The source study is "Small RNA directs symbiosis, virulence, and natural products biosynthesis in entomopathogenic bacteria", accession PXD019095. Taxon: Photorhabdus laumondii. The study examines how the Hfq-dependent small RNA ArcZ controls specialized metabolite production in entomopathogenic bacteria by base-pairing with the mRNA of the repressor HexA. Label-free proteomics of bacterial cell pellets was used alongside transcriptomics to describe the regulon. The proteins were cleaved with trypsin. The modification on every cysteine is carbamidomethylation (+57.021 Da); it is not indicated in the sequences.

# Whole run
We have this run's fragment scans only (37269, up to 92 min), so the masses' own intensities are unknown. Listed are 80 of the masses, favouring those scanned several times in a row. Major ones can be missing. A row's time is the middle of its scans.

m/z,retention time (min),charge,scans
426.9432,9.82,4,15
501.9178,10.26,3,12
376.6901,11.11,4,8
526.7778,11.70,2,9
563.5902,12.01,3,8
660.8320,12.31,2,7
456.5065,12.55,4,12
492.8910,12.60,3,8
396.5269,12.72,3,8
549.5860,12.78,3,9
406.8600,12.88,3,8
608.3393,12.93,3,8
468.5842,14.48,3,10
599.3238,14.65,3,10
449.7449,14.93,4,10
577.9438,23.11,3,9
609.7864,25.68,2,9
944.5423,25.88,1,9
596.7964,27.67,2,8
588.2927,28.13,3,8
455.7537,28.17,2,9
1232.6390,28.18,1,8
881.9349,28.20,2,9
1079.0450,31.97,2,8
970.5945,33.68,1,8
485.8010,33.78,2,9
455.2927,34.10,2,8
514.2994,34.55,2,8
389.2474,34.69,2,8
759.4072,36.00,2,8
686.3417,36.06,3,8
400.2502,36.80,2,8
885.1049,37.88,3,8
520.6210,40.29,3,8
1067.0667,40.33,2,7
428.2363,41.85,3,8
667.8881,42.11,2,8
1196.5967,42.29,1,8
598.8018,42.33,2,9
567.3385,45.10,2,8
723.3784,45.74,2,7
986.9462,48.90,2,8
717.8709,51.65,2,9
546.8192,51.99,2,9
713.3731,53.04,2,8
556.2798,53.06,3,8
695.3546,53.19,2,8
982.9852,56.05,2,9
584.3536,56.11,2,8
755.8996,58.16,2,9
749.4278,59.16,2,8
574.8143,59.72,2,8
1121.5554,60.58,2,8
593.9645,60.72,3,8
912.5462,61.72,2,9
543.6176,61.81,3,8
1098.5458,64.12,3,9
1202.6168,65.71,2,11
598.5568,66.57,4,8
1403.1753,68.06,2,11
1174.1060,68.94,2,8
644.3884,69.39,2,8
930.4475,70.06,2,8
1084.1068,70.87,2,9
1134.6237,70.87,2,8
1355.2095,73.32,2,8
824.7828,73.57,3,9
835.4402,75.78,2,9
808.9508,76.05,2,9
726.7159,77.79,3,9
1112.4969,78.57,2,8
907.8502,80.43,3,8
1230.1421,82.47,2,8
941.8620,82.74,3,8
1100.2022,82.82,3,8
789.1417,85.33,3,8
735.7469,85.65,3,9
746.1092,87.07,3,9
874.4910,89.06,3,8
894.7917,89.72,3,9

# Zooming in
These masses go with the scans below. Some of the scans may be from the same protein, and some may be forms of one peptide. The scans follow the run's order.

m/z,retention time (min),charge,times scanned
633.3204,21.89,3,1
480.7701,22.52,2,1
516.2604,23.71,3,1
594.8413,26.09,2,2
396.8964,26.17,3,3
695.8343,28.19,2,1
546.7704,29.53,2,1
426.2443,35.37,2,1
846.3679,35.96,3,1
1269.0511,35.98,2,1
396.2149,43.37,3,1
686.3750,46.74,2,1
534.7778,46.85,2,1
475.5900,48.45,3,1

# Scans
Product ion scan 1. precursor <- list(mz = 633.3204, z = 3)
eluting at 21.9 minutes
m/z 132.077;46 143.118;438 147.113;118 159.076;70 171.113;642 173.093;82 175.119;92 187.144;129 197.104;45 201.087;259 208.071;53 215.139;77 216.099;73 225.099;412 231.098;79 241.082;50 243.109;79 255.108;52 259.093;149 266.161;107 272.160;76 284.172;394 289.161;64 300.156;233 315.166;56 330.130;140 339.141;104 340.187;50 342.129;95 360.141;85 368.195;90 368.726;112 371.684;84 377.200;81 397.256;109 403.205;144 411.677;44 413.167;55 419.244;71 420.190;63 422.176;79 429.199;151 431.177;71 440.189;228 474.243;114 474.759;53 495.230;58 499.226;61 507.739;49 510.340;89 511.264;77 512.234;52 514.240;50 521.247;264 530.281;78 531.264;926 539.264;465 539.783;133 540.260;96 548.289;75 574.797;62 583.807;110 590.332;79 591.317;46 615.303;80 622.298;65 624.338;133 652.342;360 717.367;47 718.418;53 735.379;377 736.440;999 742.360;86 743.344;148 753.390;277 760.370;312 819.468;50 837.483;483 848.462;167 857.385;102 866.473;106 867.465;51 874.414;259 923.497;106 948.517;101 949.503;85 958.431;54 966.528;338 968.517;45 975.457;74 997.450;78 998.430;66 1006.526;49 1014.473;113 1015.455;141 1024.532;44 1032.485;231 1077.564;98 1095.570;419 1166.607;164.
Best hit: SHNTVITLGTNQTGANNR
Match confidence: 0.99
From: Amino acid permease (GPY51_01615, A0A6L9JF84)
Fragment matches: 531.264 = y5, 539.264 = b5, 225.099 = b2, 735.379 = b7-H2O, 652.342 = b6, 760.370 = y7, 753.390 = b7, 521.247 = b5-H2O, 874.414 = y8, 1032.485 = y10, 440.189 = b4, 848.462 = b8-H2O, 429.199 = y8-NH3++, 743.344 = y7-NH3, 403.205 = y3, 1015.455 = y10-NH3, 624.338 = a6, 187.144 = internal-IT-CO, 474.243 = y4, 1014.473 = y10-H2O, 923.497 = b9, 866.473 = b8, 339.141 = b3, 857.385 = y8-NH3, 540.260 = b5 13C, 175.119 = y1, 368.195 = b7-H2O++, 742.360 = y7-H2O, 371.684 = y7-H2O++, 377.200 = b7++, 243.109 = internal-NQ, 422.176 = b4-H2O, 215.139 = internal-IT, 511.264 = a5, 272.160 = internal-TLG, 975.457 = y9, 216.099 = internal-NT, 159.076 = internal-GT, 289.161 = y2, 315.166 = internal-NTV, 958.431 = y9-NH3, 867.465 = b8 13C, 514.240 = y5-NH3, 507.739 = y10-H2O++, 1006.526 = b10-H2O, 197.104 = a2
Apparently also in the isolation window: VAEETPELIHK (2+, m/z 633.34): 147.113 = y1, 171.113 = b2, 284.172 = y2, 300.156 = b3, 397.256 = y3, 510.340 = y4, 736.440 = y6, 837.483 = y7, 966.528 = y8, 1095.570 = y9, 1166.607 = y10

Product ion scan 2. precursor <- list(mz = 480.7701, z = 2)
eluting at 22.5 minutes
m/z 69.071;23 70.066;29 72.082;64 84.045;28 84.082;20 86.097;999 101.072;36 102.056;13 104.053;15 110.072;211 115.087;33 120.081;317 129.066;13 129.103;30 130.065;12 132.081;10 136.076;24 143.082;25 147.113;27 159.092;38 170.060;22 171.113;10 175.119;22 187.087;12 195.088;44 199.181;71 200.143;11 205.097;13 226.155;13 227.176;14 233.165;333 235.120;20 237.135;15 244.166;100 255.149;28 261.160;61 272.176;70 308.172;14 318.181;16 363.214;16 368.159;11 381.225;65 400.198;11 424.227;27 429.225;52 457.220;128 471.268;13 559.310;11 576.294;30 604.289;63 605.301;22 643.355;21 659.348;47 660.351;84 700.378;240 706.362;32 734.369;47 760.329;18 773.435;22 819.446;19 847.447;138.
Best hit: IFGYVHPK
Match confidence: 0.90
From: Amino acid permease (GPY51_01615, A0A6L9JF84)
Fragment matches: 86.097 = L/I immonium, 233.165 = a2, 120.081 = F immonium, 700.378 = y6, 110.072 = H immonium, 847.447 = y7, 457.220 = internal-GYVH, 244.166 = y2, 381.225 = y3, 72.082 = V immonium, 261.160 = b2, 129.103 = y1-H2O, 70.066 = P immonium, 424.227 = y7++, 147.113 = y1, 136.076 = Y immonium, 643.355 = y5, 84.082 = K-NH3 immonium, 235.120 = internal-HP, 363.214 = y3-H2O, 318.181 = b3, 237.135 = internal-VH, 205.097 = internal-FG, 226.155 = y2-H2O, 400.198 = internal-YVH, 368.159 = internal-FGY

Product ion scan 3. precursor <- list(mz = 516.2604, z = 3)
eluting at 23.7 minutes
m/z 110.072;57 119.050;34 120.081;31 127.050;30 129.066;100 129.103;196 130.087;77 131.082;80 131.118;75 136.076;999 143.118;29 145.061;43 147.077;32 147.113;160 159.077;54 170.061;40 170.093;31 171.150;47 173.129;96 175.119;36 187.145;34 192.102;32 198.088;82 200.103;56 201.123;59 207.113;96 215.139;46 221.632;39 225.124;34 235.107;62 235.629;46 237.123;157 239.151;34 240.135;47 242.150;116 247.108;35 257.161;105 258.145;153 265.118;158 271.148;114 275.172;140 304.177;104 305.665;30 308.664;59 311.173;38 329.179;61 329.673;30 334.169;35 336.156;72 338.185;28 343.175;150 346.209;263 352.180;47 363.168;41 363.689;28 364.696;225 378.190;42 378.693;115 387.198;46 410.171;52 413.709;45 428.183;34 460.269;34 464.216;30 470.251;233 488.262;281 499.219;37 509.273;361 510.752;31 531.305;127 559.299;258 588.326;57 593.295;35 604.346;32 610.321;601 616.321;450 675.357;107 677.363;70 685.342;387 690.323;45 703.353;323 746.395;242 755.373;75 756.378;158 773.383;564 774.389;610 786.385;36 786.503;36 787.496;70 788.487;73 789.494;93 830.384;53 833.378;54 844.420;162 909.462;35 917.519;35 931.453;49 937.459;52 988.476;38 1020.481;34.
Best hit: RFPSAGSAYTYAQK
Match confidence: 0.99
From: Amino acid permease (GPY51_01615, A0A6L9JF84)
Fragment matches: 136.076 = Y immonium, 774.389 = b8, 610.321 = y5, 773.383 = y6, 616.321 = b6, 685.342 = b7-H2O, 509.273 = y4, 703.353 = b7, 488.262 = b4, 346.209 = y3, 559.299 = b5, 746.395 = a8, 470.251 = b4-H2O, 129.103 = y1-H2O, 844.420 = y7, 147.113 = y1, 265.118 = internal-YT, 756.378 = b8-H2O, 237.123 = internal-YT-CO, 258.145 = y2-NH3, 343.175 = b7-H2O++, 275.172 = y2, 531.305 = a5, 378.693 = b8-H2O++, 271.148 = b5-H2O++, 675.357 = a7, 257.161 = y2-H2O, 304.177 = b2, 129.066 = internal-AG, 207.113 = internal-AY-CO, 131.082 = internal-SA-CO, 130.087 = y1-NH3, 755.373 = y6-H2O, 336.156 = internal-AYT, 235.107 = internal-AY, 329.179 = y3-NH3, 308.664 = b6++, 588.326 = a6, 200.103 = internal-AQ, 159.077 = internal-SA, 410.171 = internal-YTY-H2O, 937.459 = b9, 931.453 = y8, 352.180 = b7++, 387.198 = y6++, 235.629 = b4-H2O++, 413.709 = y7-H2O++, 145.061 = internal-GS, 378.190 = y6-H2O++, 363.168 = internal-YAQ, 988.476 = y9, 499.219 = internal-AYTY, 247.108 = internal-YT-H2O, 909.462 = a9, 593.295 = y5-NH3, 460.269 = a4, 428.183 = internal-YTY, 510.752 = b10-H2O++, 120.081 = F immonium, 305.665 = y5++, 127.050 = internal-GS-H2O, 464.216 = internal-TYAQ

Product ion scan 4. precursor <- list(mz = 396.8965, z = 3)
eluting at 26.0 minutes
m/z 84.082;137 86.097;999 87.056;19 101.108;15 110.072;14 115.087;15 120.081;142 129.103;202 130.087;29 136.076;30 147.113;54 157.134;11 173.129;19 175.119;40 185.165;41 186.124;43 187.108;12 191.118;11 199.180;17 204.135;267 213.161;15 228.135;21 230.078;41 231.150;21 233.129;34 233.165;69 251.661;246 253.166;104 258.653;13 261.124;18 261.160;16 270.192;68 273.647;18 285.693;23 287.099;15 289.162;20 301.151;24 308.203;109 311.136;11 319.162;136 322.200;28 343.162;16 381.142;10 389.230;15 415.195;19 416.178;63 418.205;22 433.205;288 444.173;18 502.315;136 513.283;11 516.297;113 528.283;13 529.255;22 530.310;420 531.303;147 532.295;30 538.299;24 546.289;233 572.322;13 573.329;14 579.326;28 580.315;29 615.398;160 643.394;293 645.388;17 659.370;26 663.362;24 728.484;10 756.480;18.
Best hit: IRPYLLNDGK
Match confidence: 0.99
From: Succinate dehydrogenase iron-sulfur subunit (sdhB, A0A6L9JN43)
Fragment matches: 86.097 = L/I immonium, 530.310 = b4, 643.394 = b5, 433.205 = y4, 204.135 = y2, 546.289 = y5, 129.103 = y1-H2O, 615.398 = a5, 84.082 = K-NH3 immonium, 319.162 = y3, 502.315 = a4, 253.166 = b2-NH3, 270.192 = b2, 416.178 = y4-NH3, 147.113 = y1, 186.124 = y2-H2O, 230.078 = internal-ND, 175.119 = b3-H2O++, 233.129 = internal-PY-CO, 136.076 = Y immonium, 130.087 = y1-NH3, 322.200 = b5++, 659.370 = y6, 301.151 = y3-H2O, 538.299 = y9++, 228.135 = internal-LN, 87.056 = N immonium, 415.195 = y4-H2O, 273.647 = y5++, 261.124 = internal-PY, 756.480 = b6, 343.162 = internal-LND, 287.099 = internal-NDG, 101.108 = K immonium, 528.283 = y5-H2O, 187.108 = y2-NH3, 513.283 = b4-NH3, 728.484 = a6

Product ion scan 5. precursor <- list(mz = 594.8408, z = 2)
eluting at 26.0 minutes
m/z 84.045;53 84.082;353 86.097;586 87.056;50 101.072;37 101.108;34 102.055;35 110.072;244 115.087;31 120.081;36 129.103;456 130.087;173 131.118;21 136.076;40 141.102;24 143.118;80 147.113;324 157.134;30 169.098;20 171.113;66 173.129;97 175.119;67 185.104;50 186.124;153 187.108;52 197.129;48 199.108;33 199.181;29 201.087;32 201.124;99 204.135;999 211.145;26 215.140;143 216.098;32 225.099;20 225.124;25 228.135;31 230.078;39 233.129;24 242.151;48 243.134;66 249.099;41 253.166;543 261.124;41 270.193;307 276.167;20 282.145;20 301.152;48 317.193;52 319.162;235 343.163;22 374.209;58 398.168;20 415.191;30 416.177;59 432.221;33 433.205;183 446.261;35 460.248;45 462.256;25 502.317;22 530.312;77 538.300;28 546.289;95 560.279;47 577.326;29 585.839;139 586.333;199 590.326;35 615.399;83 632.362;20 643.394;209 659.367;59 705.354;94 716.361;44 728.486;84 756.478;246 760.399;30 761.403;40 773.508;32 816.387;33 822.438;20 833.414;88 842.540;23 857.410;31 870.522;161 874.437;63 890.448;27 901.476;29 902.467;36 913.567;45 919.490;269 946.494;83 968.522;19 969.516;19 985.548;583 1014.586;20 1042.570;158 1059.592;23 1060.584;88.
Same neutral mass as scan 4, in a different charge state and at about the same time. Shared peaks include that scan's b6, y1, y2, y3, y4, y5, y6 and y9++.
Best hit: IRPYLLNDGK
Match confidence: 0.99
From: Succinate dehydrogenase iron-sulfur subunit (sdhB, A0A6L9JN43)
Fragment matches: 204.135 = y2, 86.097 = L/I immonium, 985.548 = b8, 253.166 = b2-NH3, 129.103 = y1-H2O, 84.082 = K-NH3 immonium, 147.113 = y1, 270.193 = b2, 919.490 = y8, 756.478 = b6, 319.162 = y3, 643.394 = b5, 586.333 = p-NH3++, 433.205 = y4, 130.087 = y1-NH3, 870.522 = b7, 1042.570 = b9, 186.124 = y2-H2O, 585.839 = p-H2O++, 546.289 = y5, 728.486 = a6, 615.399 = a5, 530.312 = b4, 659.367 = y6, 416.177 = y4-NH3, 374.209 = internal-PYL, 187.108 = y2-NH3, 87.056 = N immonium, 301.152 = y3-H2O, 460.248 = y8++, 716.361 = internal-PYLLND, 261.124 = internal-PY, 136.076 = Y immonium, 230.078 = internal-ND, 902.467 = y8-NH3, 101.108 = K immonium, 228.135 = internal-LN, 415.191 = y4-H2O, 901.476 = y8-H2O, 538.300 = y9++, 233.129 = internal-PY-CO, 343.163 = internal-LND, 502.317 = a4, 822.438 = y7, 1014.586 = a9, 969.516 = b8-NH3 13C, 968.522 = b8-NH3

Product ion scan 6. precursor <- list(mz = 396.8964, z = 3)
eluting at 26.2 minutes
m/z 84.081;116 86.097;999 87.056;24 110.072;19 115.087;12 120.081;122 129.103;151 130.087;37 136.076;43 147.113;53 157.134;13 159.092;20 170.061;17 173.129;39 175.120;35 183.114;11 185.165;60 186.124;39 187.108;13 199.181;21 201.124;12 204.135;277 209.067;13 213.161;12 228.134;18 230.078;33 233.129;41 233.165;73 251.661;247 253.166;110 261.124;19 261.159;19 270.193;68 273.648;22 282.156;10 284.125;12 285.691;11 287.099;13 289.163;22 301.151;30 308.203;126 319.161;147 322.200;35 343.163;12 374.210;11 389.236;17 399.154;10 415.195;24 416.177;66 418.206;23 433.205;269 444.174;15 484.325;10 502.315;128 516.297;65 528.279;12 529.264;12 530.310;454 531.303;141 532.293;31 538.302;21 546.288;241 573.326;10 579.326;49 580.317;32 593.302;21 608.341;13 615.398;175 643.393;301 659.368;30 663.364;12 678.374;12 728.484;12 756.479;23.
The same precursor as scan 4 and at about the same time. Shared peaks include that scan's y1, y2, y3, y4, y5, y5++, y6 and y9++.
Best hit: IRPYLLNDGK
Match confidence: 0.99
From: Succinate dehydrogenase iron-sulfur subunit (sdhB, A0A6L9JN43)
Fragment matches: 86.097 = L/I immonium, 530.310 = b4, 643.393 = b5, 204.135 = y2, 433.205 = y4, 546.288 = y5, 615.398 = a5, 129.103 = y1-H2O, 319.161 = y3, 502.315 = a4, 84.081 = K-NH3 immonium, 253.166 = b2-NH3, 270.193 = b2, 416.177 = y4-NH3, 147.113 = y1, 136.076 = Y immonium, 233.129 = internal-PY-CO, 186.124 = y2-H2O, 130.087 = y1-NH3, 175.120 = b3-H2O++, 322.200 = b5++, 230.078 = internal-ND, 659.368 = y6, 301.151 = y3-H2O, 415.195 = y4-H2O, 87.056 = N immonium, 756.479 = b6, 273.648 = y5++, 538.302 = y9++, 261.124 = internal-PY, 228.134 = internal-LN, 187.108 = y2-NH3, 287.099 = internal-NDG, 343.163 = internal-LND, 728.484 = a6, 529.264 = y5-NH3, 528.279 = y5-H2O, 374.210 = internal-PYL

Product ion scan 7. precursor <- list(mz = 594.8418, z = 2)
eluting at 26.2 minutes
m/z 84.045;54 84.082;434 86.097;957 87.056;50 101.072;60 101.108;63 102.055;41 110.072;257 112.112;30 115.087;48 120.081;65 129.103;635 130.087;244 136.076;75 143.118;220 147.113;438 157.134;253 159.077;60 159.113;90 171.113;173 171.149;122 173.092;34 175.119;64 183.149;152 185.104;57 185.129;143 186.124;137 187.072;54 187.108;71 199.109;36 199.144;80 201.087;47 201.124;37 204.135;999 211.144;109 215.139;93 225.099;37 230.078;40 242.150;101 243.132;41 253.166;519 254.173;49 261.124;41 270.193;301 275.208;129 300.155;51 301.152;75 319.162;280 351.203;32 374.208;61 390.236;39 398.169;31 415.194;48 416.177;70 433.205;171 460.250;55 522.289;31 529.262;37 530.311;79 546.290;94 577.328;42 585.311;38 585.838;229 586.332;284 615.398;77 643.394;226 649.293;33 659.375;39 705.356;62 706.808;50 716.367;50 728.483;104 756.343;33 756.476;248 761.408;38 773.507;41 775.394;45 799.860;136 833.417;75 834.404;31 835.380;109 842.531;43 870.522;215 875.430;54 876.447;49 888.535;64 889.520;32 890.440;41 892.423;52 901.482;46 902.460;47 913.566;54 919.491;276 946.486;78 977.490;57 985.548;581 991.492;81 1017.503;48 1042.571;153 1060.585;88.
The same neutral mass as scan 4, in a different charge state and at about the same time. Recurring here: that scan's b5, b6, y1, y2, y3, y4, y5 and y6.
Best hit: IRPYLLNDGK
Match confidence: 0.99
From: Succinate dehydrogenase iron-sulfur subunit (sdhB, A0A6L9JN43)
Fragment matches: 204.135 = y2, 86.097 = L/I immonium, 129.103 = y1-H2O, 985.548 = b8, 253.166 = b2-NH3, 147.113 = y1, 84.082 = K-NH3 immonium, 270.193 = b2, 586.332 = p-NH3++, 319.162 = y3, 919.491 = y8, 756.476 = b6, 130.087 = y1-NH3, 585.838 = p-H2O++, 643.394 = b5, 870.522 = b7, 433.205 = y4, 1042.571 = b9, 186.124 = y2-H2O, 728.483 = a6, 546.290 = y5, 530.311 = b4, 615.398 = a5, 301.152 = y3-H2O, 136.076 = Y immonium, 187.108 = y2-NH3, 416.177 = y4-NH3, 101.108 = K immonium, 374.208 = internal-PYL, 460.250 = y8++, 87.056 = N immonium, 716.367 = internal-PYLLND, 254.173 = b2-NH3 13C, 415.194 = y4-H2O, 902.460 = y8-NH3, 901.482 = y8-H2O, 842.531 = a7, 261.124 = internal-PY, 230.078 = internal-ND, 659.375 = y6, 390.236 = internal-YLL, 529.262 = y5-NH3

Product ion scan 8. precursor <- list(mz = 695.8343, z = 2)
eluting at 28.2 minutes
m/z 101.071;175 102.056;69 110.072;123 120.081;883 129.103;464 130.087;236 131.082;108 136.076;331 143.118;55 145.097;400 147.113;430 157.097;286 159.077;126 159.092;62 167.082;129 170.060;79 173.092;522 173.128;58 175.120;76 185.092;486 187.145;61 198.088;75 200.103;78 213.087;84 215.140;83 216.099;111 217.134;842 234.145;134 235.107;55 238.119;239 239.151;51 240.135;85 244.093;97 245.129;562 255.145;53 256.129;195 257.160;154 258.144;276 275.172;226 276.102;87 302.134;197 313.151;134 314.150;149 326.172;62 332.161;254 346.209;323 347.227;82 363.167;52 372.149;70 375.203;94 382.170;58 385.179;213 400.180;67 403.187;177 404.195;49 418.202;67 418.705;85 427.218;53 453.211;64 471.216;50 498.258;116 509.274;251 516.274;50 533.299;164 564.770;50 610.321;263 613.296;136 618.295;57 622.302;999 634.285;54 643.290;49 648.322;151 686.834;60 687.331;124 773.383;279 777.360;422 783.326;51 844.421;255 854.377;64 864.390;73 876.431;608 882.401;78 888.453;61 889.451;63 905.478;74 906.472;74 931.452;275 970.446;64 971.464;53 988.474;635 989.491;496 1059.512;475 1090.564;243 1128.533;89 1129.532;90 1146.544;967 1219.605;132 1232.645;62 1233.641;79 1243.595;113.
Compared with scan 3, the neutral mass is about 156.11 Da lighter. Shared peaks include that scan's y2, y3, y4, y5, y6, y7, y8 and y9. Moved by the same mass: that scan's b4 to 332.161 (b3 here), b8 to 618.295 (b7 here).
Best hit: FPSAGSAYTYAQK
Match confidence: 0.99
From: Amino acid permease (GPY51_01615, A0A6L9JF84)
Fragment matches: 622.302 = y12++, 1146.544 = y11, 120.081 = F immonium, 217.134 = a2, 988.474 = y9, 245.129 = b2, 989.491 = y9 13C, 185.092 = internal-PS, 1059.512 = y10, 129.103 = y1-H2O, 147.113 = y1, 136.076 = Y immonium, 346.209 = y3, 157.097 = internal-PS-CO, 773.383 = y6, 258.144 = y2-NH3, 931.452 = y8, 610.321 = y5, 844.421 = y7, 332.161 = b3, 509.274 = y4, 238.119 = internal-PSA-H2O, 130.087 = y1-NH3, 275.172 = y2, 256.129 = internal-PSA, 101.071 = Q immonium, 257.160 = y2-H2O, 314.150 = b3-H2O, 613.296 = y12-H2O++, 313.151 = internal-PSAG, 167.082 = internal-PS-H2O, 159.077 = internal-SA, 1243.595 = y12, 216.099 = internal-SAG, 131.082 = internal-SA-CO, 1129.532 = y11-H2O 13C, 1128.533 = y11-H2O, 882.401 = b9, 200.103 = internal-AQ, 198.088 = internal-SAG-H2O, 864.390 = b9-H2O, 400.180 = internal-PSAGS, 686.834 = p-H2O++, 618.295 = b7, 235.107 = internal-AY, 363.167 = internal-YAQ, 564.770 = y11-H2O++, 471.216 = internal-PSAGSA
Apparently also in the isolation window: TAETLVEDGEISK (2+, m/z 696.35): 173.092 = b2, 234.145 = y2, 302.134 = b3, 347.227 = y3, 403.187 = b4, 516.274 = b5, 533.299 = y5, 648.322 = y6, 777.360 = y7, 876.431 = y8, 1090.564 = y10, 1219.605 = y11

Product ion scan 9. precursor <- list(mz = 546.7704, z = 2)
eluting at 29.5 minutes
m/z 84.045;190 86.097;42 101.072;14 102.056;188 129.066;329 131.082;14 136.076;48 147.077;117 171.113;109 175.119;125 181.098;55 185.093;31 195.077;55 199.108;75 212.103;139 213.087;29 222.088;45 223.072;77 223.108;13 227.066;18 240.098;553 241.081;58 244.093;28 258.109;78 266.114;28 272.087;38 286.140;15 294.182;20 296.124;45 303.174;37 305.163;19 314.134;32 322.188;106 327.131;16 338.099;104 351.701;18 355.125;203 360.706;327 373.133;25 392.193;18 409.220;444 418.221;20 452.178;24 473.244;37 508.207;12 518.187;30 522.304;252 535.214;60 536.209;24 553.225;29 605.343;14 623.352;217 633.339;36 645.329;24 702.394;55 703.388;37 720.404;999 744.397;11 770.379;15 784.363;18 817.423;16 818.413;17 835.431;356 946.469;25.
Best hit: EQDPTLSFR
Match confidence: 0.99
From: Succinate dehydrogenase iron-sulfur subunit (sdhB, A0A6L9JN43)
Fragment matches: 720.404 = y6, 240.098 = b2-H2O, 409.220 = y3, 835.431 = y7, 360.706 = y6++, 522.304 = y4, 623.352 = y5, 355.125 = b3-H2O, 84.045 = E-H2O immonium, 102.056 = a1, 175.119 = y1, 171.113 = internal-PT-CO, 322.188 = y2, 258.109 = b2, 199.108 = internal-PT, 241.081 = b2-NH3, 702.394 = y6-H2O, 181.098 = internal-PT-H2O, 296.124 = internal-DPT-H2O, 86.097 = L/I immonium, 303.174 = y5-H2O++, 703.388 = y6-H2O 13C, 473.244 = y8-H2O++, 314.134 = internal-DPT, 185.093 = internal-DP-CO, 213.087 = internal-DP, 553.225 = b5-H2O, 244.093 = internal-QD, 373.133 = b3, 946.469 = y8-NH3, 452.178 = b4-H2O, 418.221 = y7++, 305.163 = y2-NH3, 392.193 = y3-NH3, 351.701 = y6-H2O++, 817.423 = y7-H2O, 101.072 = Q immonium, 605.343 = y5-H2O

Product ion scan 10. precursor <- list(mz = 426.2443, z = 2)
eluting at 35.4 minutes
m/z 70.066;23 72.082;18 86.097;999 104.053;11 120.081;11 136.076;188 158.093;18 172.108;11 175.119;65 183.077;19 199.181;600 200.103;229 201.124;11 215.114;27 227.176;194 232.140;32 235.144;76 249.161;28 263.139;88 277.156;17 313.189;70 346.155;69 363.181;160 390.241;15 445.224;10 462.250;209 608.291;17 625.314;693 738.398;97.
Best hit: LLYVMGR
Match confidence: 0.99
From: Amino acid permease (GPY51_01615, A0A6L9JF84)
Fragment matches: 86.097 = L/I immonium, 625.314 = y5, 199.181 = a2, 462.250 = y4, 227.176 = b2, 136.076 = Y immonium, 363.181 = y3, 738.398 = y6, 263.139 = internal-YV, 235.144 = internal-YV-CO, 346.155 = y3-NH3, 175.119 = y1, 232.140 = y2, 249.161 = internal-LY-CO, 215.114 = y2-NH3, 72.082 = V immonium, 158.093 = y1-NH3, 608.291 = y5-NH3, 277.156 = internal-LY, 390.241 = b3, 104.053 = M immonium, 445.224 = y4-NH3

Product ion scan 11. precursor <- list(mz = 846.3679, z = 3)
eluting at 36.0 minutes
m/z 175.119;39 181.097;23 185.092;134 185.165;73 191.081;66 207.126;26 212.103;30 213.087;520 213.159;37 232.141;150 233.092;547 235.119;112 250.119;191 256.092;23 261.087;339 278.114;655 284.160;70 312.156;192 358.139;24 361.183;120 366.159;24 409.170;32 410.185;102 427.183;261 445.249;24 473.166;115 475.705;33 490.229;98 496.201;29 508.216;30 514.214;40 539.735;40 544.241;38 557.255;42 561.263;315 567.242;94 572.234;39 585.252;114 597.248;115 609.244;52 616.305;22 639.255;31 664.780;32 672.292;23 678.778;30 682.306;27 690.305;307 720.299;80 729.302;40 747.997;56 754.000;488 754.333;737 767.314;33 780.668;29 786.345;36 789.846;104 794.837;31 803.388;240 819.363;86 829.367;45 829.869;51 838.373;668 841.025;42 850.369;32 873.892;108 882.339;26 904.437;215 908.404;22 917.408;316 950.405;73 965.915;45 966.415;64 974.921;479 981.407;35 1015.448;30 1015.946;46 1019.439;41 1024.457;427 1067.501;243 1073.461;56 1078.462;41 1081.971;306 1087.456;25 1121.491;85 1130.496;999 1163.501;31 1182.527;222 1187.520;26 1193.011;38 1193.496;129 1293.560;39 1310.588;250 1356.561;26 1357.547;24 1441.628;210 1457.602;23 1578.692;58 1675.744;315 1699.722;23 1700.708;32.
Best hit: YNPDVDSAPHMQDYTLEAEEGR
Match confidence: 0.99
From: Succinate dehydrogenase iron-sulfur subunit (sdhB, A0A6L9JN43)
Fragment matches: 1130.496 = y20++, 754.333 = y20+++ 13C, 838.373 = y14++, 278.114 = b2, 213.087 = internal-PD, 754.000 = y20+++, 974.921 = y17++, 261.087 = b2-NH3, 917.408 = y16++, 1675.744 = y14, 561.263 = y5, 690.305 = y6, 1081.971 = y19++, 427.183 = internal-PDVD, 1310.588 = y11, 1067.501 = y9, 803.388 = y7, 1182.527 = y10, 904.437 = y8, 1441.628 = y12, 312.156 = internal-PDV, 250.119 = a2, 232.141 = y2, 185.092 = internal-PD-CO, 361.183 = y3, 473.166 = b4-NH3, 585.252 = internal-PDVDSA, 235.119 = internal-PH, 873.892 = y15++, 789.846 = y13++, 490.229 = y4, 1121.491 = y20-H2O++, 966.415 = y17-NH3++, 1578.692 = y13, 1073.461 = y19-NH3++, 609.244 = internal-PHMQD, 829.869 = y14-H2O++ 13C, 829.367 = y14-H2O++, 965.915 = y17-H2O++, 1078.462 = b10-H2O, 539.735 = b10-H2O++, 514.214 = internal-PDVDS, 572.234 = b5-NH3, 1293.560 = y11-NH3, 175.119 = y1, 544.241 = y5-NH3, 212.103 = internal-NP, 207.126 = internal-PH-CO, 1187.520 = y21++, 358.139 = b3-NH3, 366.159 = internal-PHM, 672.292 = y6-H2O, 181.097 = y3++, 908.404 = y16-H2O++

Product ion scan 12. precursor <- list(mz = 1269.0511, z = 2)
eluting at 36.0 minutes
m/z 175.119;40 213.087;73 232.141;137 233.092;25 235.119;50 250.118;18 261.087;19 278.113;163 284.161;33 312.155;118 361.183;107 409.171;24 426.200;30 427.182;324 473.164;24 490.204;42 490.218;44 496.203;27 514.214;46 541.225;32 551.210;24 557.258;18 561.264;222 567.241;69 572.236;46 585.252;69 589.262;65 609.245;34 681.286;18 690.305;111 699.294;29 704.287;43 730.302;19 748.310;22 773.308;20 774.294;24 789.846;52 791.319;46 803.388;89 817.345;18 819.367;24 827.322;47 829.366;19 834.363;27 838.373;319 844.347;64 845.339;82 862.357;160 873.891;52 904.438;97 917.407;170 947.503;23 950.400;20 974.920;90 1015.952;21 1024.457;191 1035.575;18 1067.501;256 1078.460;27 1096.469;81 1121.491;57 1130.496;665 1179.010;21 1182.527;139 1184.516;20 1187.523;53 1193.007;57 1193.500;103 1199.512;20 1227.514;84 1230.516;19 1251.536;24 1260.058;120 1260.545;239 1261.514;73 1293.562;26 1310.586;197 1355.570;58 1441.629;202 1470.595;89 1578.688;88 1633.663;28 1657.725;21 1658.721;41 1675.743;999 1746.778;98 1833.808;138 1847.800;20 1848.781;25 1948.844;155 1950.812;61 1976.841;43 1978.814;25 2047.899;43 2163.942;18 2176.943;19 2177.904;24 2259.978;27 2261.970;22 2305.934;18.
The same neutral mass as scan 11, at another charge and at about the same time. Shared peaks include scan 11's y13++, y14, y14++, y15++, y16++, y17++, y20++ and y21++.
Best hit: YNPDVDSAPHMQDYTLEAEEGR
Match confidence: 0.99
From: Succinate dehydrogenase iron-sulfur subunit (sdhB, A0A6L9JN43)
Fragment matches: 1675.743 = y14, 1130.496 = y20++, 427.182 = internal-PDVD, 838.373 = y14++, 1067.501 = y9, 1260.545 = p-NH3++, 561.264 = y5, 1441.629 = y12, 1310.586 = y11, 917.407 = y16++, 278.113 = b2, 862.357 = b8, 1948.844 = y17, 1182.527 = y10, 1833.808 = y16, 232.141 = y2, 312.155 = internal-PDV, 690.305 = y6, 361.183 = y3, 1746.778 = y15, 904.438 = y8, 974.920 = y17++, 803.388 = y7, 1470.595 = b13, 1578.688 = y13, 1227.514 = b11, 845.339 = b8-NH3, 1096.469 = b10, 213.087 = internal-PD, 585.252 = internal-PDVDSA, 589.262 = b5, 844.347 = b8-H2O, 1355.570 = b12, 1121.491 = y20-H2O++, 1187.523 = y21++, 873.891 = y15++, 789.846 = y13++, 235.119 = internal-PH, 514.214 = internal-PDVDS, 791.319 = b7, 572.236 = b5-NH3, 704.287 = b6, 1976.841 = b17, 1658.721 = y14-NH3, 175.119 = y1, 609.245 = internal-PHMQD, 426.200 = internal-NPDV, 1633.663 = b14, 834.363 = a8, 2259.978 = y20, 1078.460 = b10-H2O, 1293.562 = y11-NH3, 1848.781 = b16 13C, 774.294 = b7-NH3, 473.164 = b4-NH3, 1657.725 = y14-H2O, 1179.010 = y21-NH3++, 1847.800 = b16, 1199.512 = a11, 773.308 = b7-H2O, 261.087 = b2-NH3, 829.366 = y14-H2O++, 250.118 = a2

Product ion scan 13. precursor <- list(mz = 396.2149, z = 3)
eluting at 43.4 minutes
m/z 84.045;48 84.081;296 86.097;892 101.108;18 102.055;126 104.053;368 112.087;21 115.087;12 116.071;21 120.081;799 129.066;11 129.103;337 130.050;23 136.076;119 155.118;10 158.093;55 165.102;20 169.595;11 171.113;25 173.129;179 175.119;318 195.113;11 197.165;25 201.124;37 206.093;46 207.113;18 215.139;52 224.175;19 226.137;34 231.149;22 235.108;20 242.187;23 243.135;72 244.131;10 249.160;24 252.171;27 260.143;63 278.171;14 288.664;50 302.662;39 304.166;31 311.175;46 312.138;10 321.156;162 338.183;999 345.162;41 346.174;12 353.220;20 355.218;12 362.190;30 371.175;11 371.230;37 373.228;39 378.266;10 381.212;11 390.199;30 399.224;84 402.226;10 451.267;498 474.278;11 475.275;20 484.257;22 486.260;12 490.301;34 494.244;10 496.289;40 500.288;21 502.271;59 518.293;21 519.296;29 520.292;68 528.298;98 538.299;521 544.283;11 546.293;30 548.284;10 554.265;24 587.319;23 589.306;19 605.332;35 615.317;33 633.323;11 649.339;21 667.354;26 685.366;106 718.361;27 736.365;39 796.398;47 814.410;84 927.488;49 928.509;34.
Best hit: MKLEFSIYR
Match confidence: 0.99
From: Succinate dehydrogenase iron-sulfur subunit (sdhB, A0A6L9JN43)
Fragment matches: 338.183 = y2, 86.097 = L/I immonium, 120.081 = F immonium, 538.299 = y4, 451.267 = y3, 104.053 = M immonium, 175.119 = y1, 84.081 = K-NH3 immonium, 173.129 = internal-SI-CO, 321.156 = y2-NH3, 102.055 = E immonium, 136.076 = Y immonium, 685.366 = y5, 528.298 = y8++, 814.410 = y6, 243.135 = internal-LE, 520.292 = y4-H2O, 260.143 = b2, 502.271 = b4, 158.093 = y1-NH3, 215.139 = internal-LE-CO, 927.488 = y7, 84.045 = E-H2O immonium, 796.398 = y6-H2O, 373.228 = b3, 736.365 = b6, 201.124 = internal-SI, 371.230 = internal-KLE, 226.137 = y3++, 390.199 = internal-LEF, 519.296 = y8-H2O++, 718.361 = b6-H2O, 667.354 = y5-H2O, 242.187 = internal-KL, 484.257 = b4-H2O, 112.087 = R-NH3 immonium, 518.293 = internal-KLEF, 649.339 = b5, 353.220 = internal-KLE-H2O, 235.108 = internal-FS, 207.113 = internal-FS-CO, 101.108 = K immonium, 355.218 = b3-H2O, 169.595 = y2++, 474.278 = a4

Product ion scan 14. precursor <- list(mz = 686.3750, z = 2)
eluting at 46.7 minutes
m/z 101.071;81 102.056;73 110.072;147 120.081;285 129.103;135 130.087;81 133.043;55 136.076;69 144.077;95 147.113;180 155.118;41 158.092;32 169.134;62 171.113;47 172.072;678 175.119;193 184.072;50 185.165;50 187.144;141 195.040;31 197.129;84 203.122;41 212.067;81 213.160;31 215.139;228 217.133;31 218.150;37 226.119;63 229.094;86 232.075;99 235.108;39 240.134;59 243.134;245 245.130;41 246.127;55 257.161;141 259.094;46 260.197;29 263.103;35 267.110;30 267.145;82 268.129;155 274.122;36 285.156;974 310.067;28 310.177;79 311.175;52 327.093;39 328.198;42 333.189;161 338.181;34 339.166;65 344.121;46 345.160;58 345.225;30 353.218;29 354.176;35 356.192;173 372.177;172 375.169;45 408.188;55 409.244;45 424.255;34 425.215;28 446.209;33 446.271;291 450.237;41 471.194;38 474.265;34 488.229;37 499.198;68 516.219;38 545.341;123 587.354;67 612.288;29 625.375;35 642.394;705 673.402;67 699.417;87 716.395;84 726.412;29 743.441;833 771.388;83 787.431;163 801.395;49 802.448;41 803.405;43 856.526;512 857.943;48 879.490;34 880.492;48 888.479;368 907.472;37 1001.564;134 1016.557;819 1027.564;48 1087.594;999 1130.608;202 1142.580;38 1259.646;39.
Best hit: NGLACITPVSALR
Match confidence: 0.99
From: Succinate dehydrogenase iron-sulfur subunit (sdhB, A0A6L9JN43)
Fragment matches: 1087.594 = y10, 285.156 = b3, 743.441 = y7, 1016.557 = y9, 642.394 = y6, 172.072 = b2, 856.526 = y8, 446.271 = y4, 215.139 = internal-IT, 175.119 = y1, 356.192 = b4, 268.129 = b3-NH3, 187.144 = internal-IT-CO, 257.161 = a3, 545.341 = y5, 232.075 = internal-AC, 144.077 = a2, 197.129 = internal-PV, 267.145 = b3-H2O, 499.198 = b5-NH3, 339.166 = b4-NH3, 169.134 = internal-PV-CO, 345.160 = internal-LAC, 246.127 = internal-CI-CO, 133.043 = C(cam) immonium, 171.113 = internal-GL, 375.169 = internal-CIT, 328.198 = a4, 516.219 = b5, 488.229 = a5, 274.122 = internal-CI, 338.181 = b4-H2O, 446.209 = internal-ACIT, 158.092 = y1-NH3, 726.412 = y7-NH3
Apparently also in the isolation window: IEEITAEIEVAR (2+, m/z 686.87): 243.134 = b2, 345.225 = y3, 372.177 = b3, 474.265 = y4, 587.354 = y5, 716.395 = y6, 787.431 = y7, 888.479 = y8, 1001.564 = y9, 1130.608 = y10, 1259.646 = y11

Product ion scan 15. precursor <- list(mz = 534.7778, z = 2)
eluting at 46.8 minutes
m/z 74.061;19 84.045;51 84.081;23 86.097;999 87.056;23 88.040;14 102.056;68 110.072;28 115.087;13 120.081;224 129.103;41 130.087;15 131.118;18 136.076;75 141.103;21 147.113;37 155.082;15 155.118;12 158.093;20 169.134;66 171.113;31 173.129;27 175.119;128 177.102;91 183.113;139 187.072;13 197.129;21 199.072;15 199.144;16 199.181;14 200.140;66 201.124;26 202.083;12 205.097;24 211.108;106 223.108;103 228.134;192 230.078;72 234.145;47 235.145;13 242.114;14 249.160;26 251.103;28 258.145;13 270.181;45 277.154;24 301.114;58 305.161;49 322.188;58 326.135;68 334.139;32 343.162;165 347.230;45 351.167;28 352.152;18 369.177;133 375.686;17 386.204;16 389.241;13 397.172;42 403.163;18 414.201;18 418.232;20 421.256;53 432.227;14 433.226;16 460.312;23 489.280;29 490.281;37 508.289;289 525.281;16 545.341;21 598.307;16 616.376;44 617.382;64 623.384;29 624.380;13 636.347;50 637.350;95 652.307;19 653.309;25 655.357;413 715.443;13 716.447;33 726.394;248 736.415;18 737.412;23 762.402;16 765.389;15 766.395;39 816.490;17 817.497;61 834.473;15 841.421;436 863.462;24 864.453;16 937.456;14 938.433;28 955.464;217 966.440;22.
Best hit: LNDAFSVFR
Match confidence: 0.99
From: Succinate dehydrogenase iron-sulfur subunit (sdhB, A0A6L9JN43)
Fragment matches: 86.097 = L/I immonium, 841.421 = y7, 655.357 = y5, 508.289 = y4, 726.394 = y6, 120.081 = F immonium, 955.464 = y8, 228.134 = b2, 343.162 = b3, 175.119 = y1, 211.108 = b2-NH3, 637.350 = y5-H2O, 230.078 = internal-ND, 326.135 = b3-NH3, 200.140 = a2, 322.188 = y2, 301.114 = internal-NDA, 421.256 = y3, 305.161 = y2-NH3, 397.172 = b4-NH3, 490.281 = y4-H2O, 334.139 = internal-DAF, 938.433 = y8-NH3, 87.056 = N immonium, 158.093 = y1-NH3, 414.201 = b4, 386.204 = a4, 88.040 = D immonium, 937.456 = y8-H2O, 187.072 = internal-DA, 202.083 = internal-ND-CO

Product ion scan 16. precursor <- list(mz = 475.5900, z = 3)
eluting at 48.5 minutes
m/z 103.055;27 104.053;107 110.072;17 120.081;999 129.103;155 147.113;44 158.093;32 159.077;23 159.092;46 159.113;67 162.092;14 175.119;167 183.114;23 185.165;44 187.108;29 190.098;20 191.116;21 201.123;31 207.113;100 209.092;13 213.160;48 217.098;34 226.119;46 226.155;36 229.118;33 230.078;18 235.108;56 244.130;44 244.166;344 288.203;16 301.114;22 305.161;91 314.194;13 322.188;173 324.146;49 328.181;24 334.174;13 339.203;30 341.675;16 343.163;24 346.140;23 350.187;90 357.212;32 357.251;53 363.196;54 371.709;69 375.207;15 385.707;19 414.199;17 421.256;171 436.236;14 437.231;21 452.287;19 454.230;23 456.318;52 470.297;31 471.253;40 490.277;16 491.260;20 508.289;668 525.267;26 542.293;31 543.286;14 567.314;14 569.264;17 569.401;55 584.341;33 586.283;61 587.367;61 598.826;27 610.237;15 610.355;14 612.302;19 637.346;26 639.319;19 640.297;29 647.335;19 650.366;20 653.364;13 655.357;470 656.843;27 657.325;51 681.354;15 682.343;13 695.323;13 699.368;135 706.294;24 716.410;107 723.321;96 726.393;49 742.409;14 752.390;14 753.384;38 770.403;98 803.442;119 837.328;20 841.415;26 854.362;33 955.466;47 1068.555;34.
Against scan 15, this peptide measures about 356.21 Da heavier. Recurring here: that scan's y1, y2, y3, y4, y5, y6, y7 and y8. Shifted by that mass: that scan's b2 to 584.341 (b5 here), b3 to 699.368 (b6 here), b4 to 770.403 (b7 here).
Best hit: LDKLNDAFSVFR
Match confidence: 0.99
From: Succinate dehydrogenase iron-sulfur subunit (sdhB, A0A6L9JN43)
Fragment matches: 120.081 = F immonium, 508.289 = y4, 655.357 = y5, 322.188 = y2, 421.256 = y3, 175.119 = y1, 699.368 = b6, 207.113 = internal-FS-CO, 770.403 = b7, 305.161 = y2-NH3, 350.187 = b6++, 159.113 = internal-SV-CO, 235.108 = internal-FS, 726.393 = y6, 955.466 = y8, 244.130 = internal-DK, 471.253 = internal-DKLN, 753.384 = b7-NH3, 217.098 = internal-FS-H2O, 1068.555 = y9, 229.118 = b2, 584.341 = b5, 158.093 = y1-NH3, 357.212 = b3, 201.123 = a2, 470.297 = b4, 339.203 = b3-H2O, 187.108 = internal-SV, 598.826 = y10++, 841.415 = y7, 637.346 = y5-H2O, 328.181 = y5++, 343.163 = internal-LND, 301.114 = internal-NDA, 491.260 = y4-NH3, 452.287 = b4-H2O, 647.335 = y11-H2O++, 385.707 = b7++, 230.078 = internal-ND, 414.199 = internal-LNDA, 490.277 = y4-H2O, 341.675 = b6-NH3++, 681.354 = b6-H2O, 543.286 = b10-H2O++, 752.390 = b7-H2O, 567.314 = b5-NH3, 742.409 = a7, 682.343 = b6-NH3, 334.174 = internal-FSV

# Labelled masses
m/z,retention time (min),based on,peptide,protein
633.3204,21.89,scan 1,SHNTVITLGTNQTGANNR,Amino acid permease (A0A6L9JF84)
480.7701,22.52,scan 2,IFGYVHPK,Amino acid permease (A0A6L9JF84)
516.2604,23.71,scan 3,RFPSAGSAYTYAQK,Amino acid permease (A0A6L9JF84)
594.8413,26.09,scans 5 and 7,IRPYLLNDGK,sdhB
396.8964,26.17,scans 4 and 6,IRPYLLNDGK,sdhB
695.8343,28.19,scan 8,FPSAGSAYTYAQK,Amino acid permease (A0A6L9JF84)
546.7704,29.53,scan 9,EQDPTLSFR,sdhB
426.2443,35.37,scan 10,LLYVMGR,Amino acid permease (A0A6L9JF84)
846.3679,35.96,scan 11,YNPDVDSAPHMQDYTLEAEEGR,sdhB
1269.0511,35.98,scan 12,YNPDVDSAPHMQDYTLEAEEGR,sdhB
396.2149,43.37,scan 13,MKLEFSIYR,sdhB
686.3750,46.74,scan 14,NGLACITPVSALR,sdhB
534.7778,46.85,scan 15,LNDAFSVFR,sdhB
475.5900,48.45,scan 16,LDKLNDAFSVFR,sdhB

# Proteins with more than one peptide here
- Scans 1, 2, 3, 8 and 10: 5 peptides of Amino acid permease (GPY51_01615, A0A6L9JF84). These scans cover residues 2-19, 83-96, 319-325 and 333-340 of its 460 residues.
- Scans 4, 5, 6, 7, 9, 11, 12, 13, 14, 15 and 16: 7 peptides of Succinate dehydrogenase iron-sulfur subunit (sdhB, A0A6L9JN43). These scans cover residues 1-31, 44-52, 71-83, 117-126 and 194-205 of its 238 residues.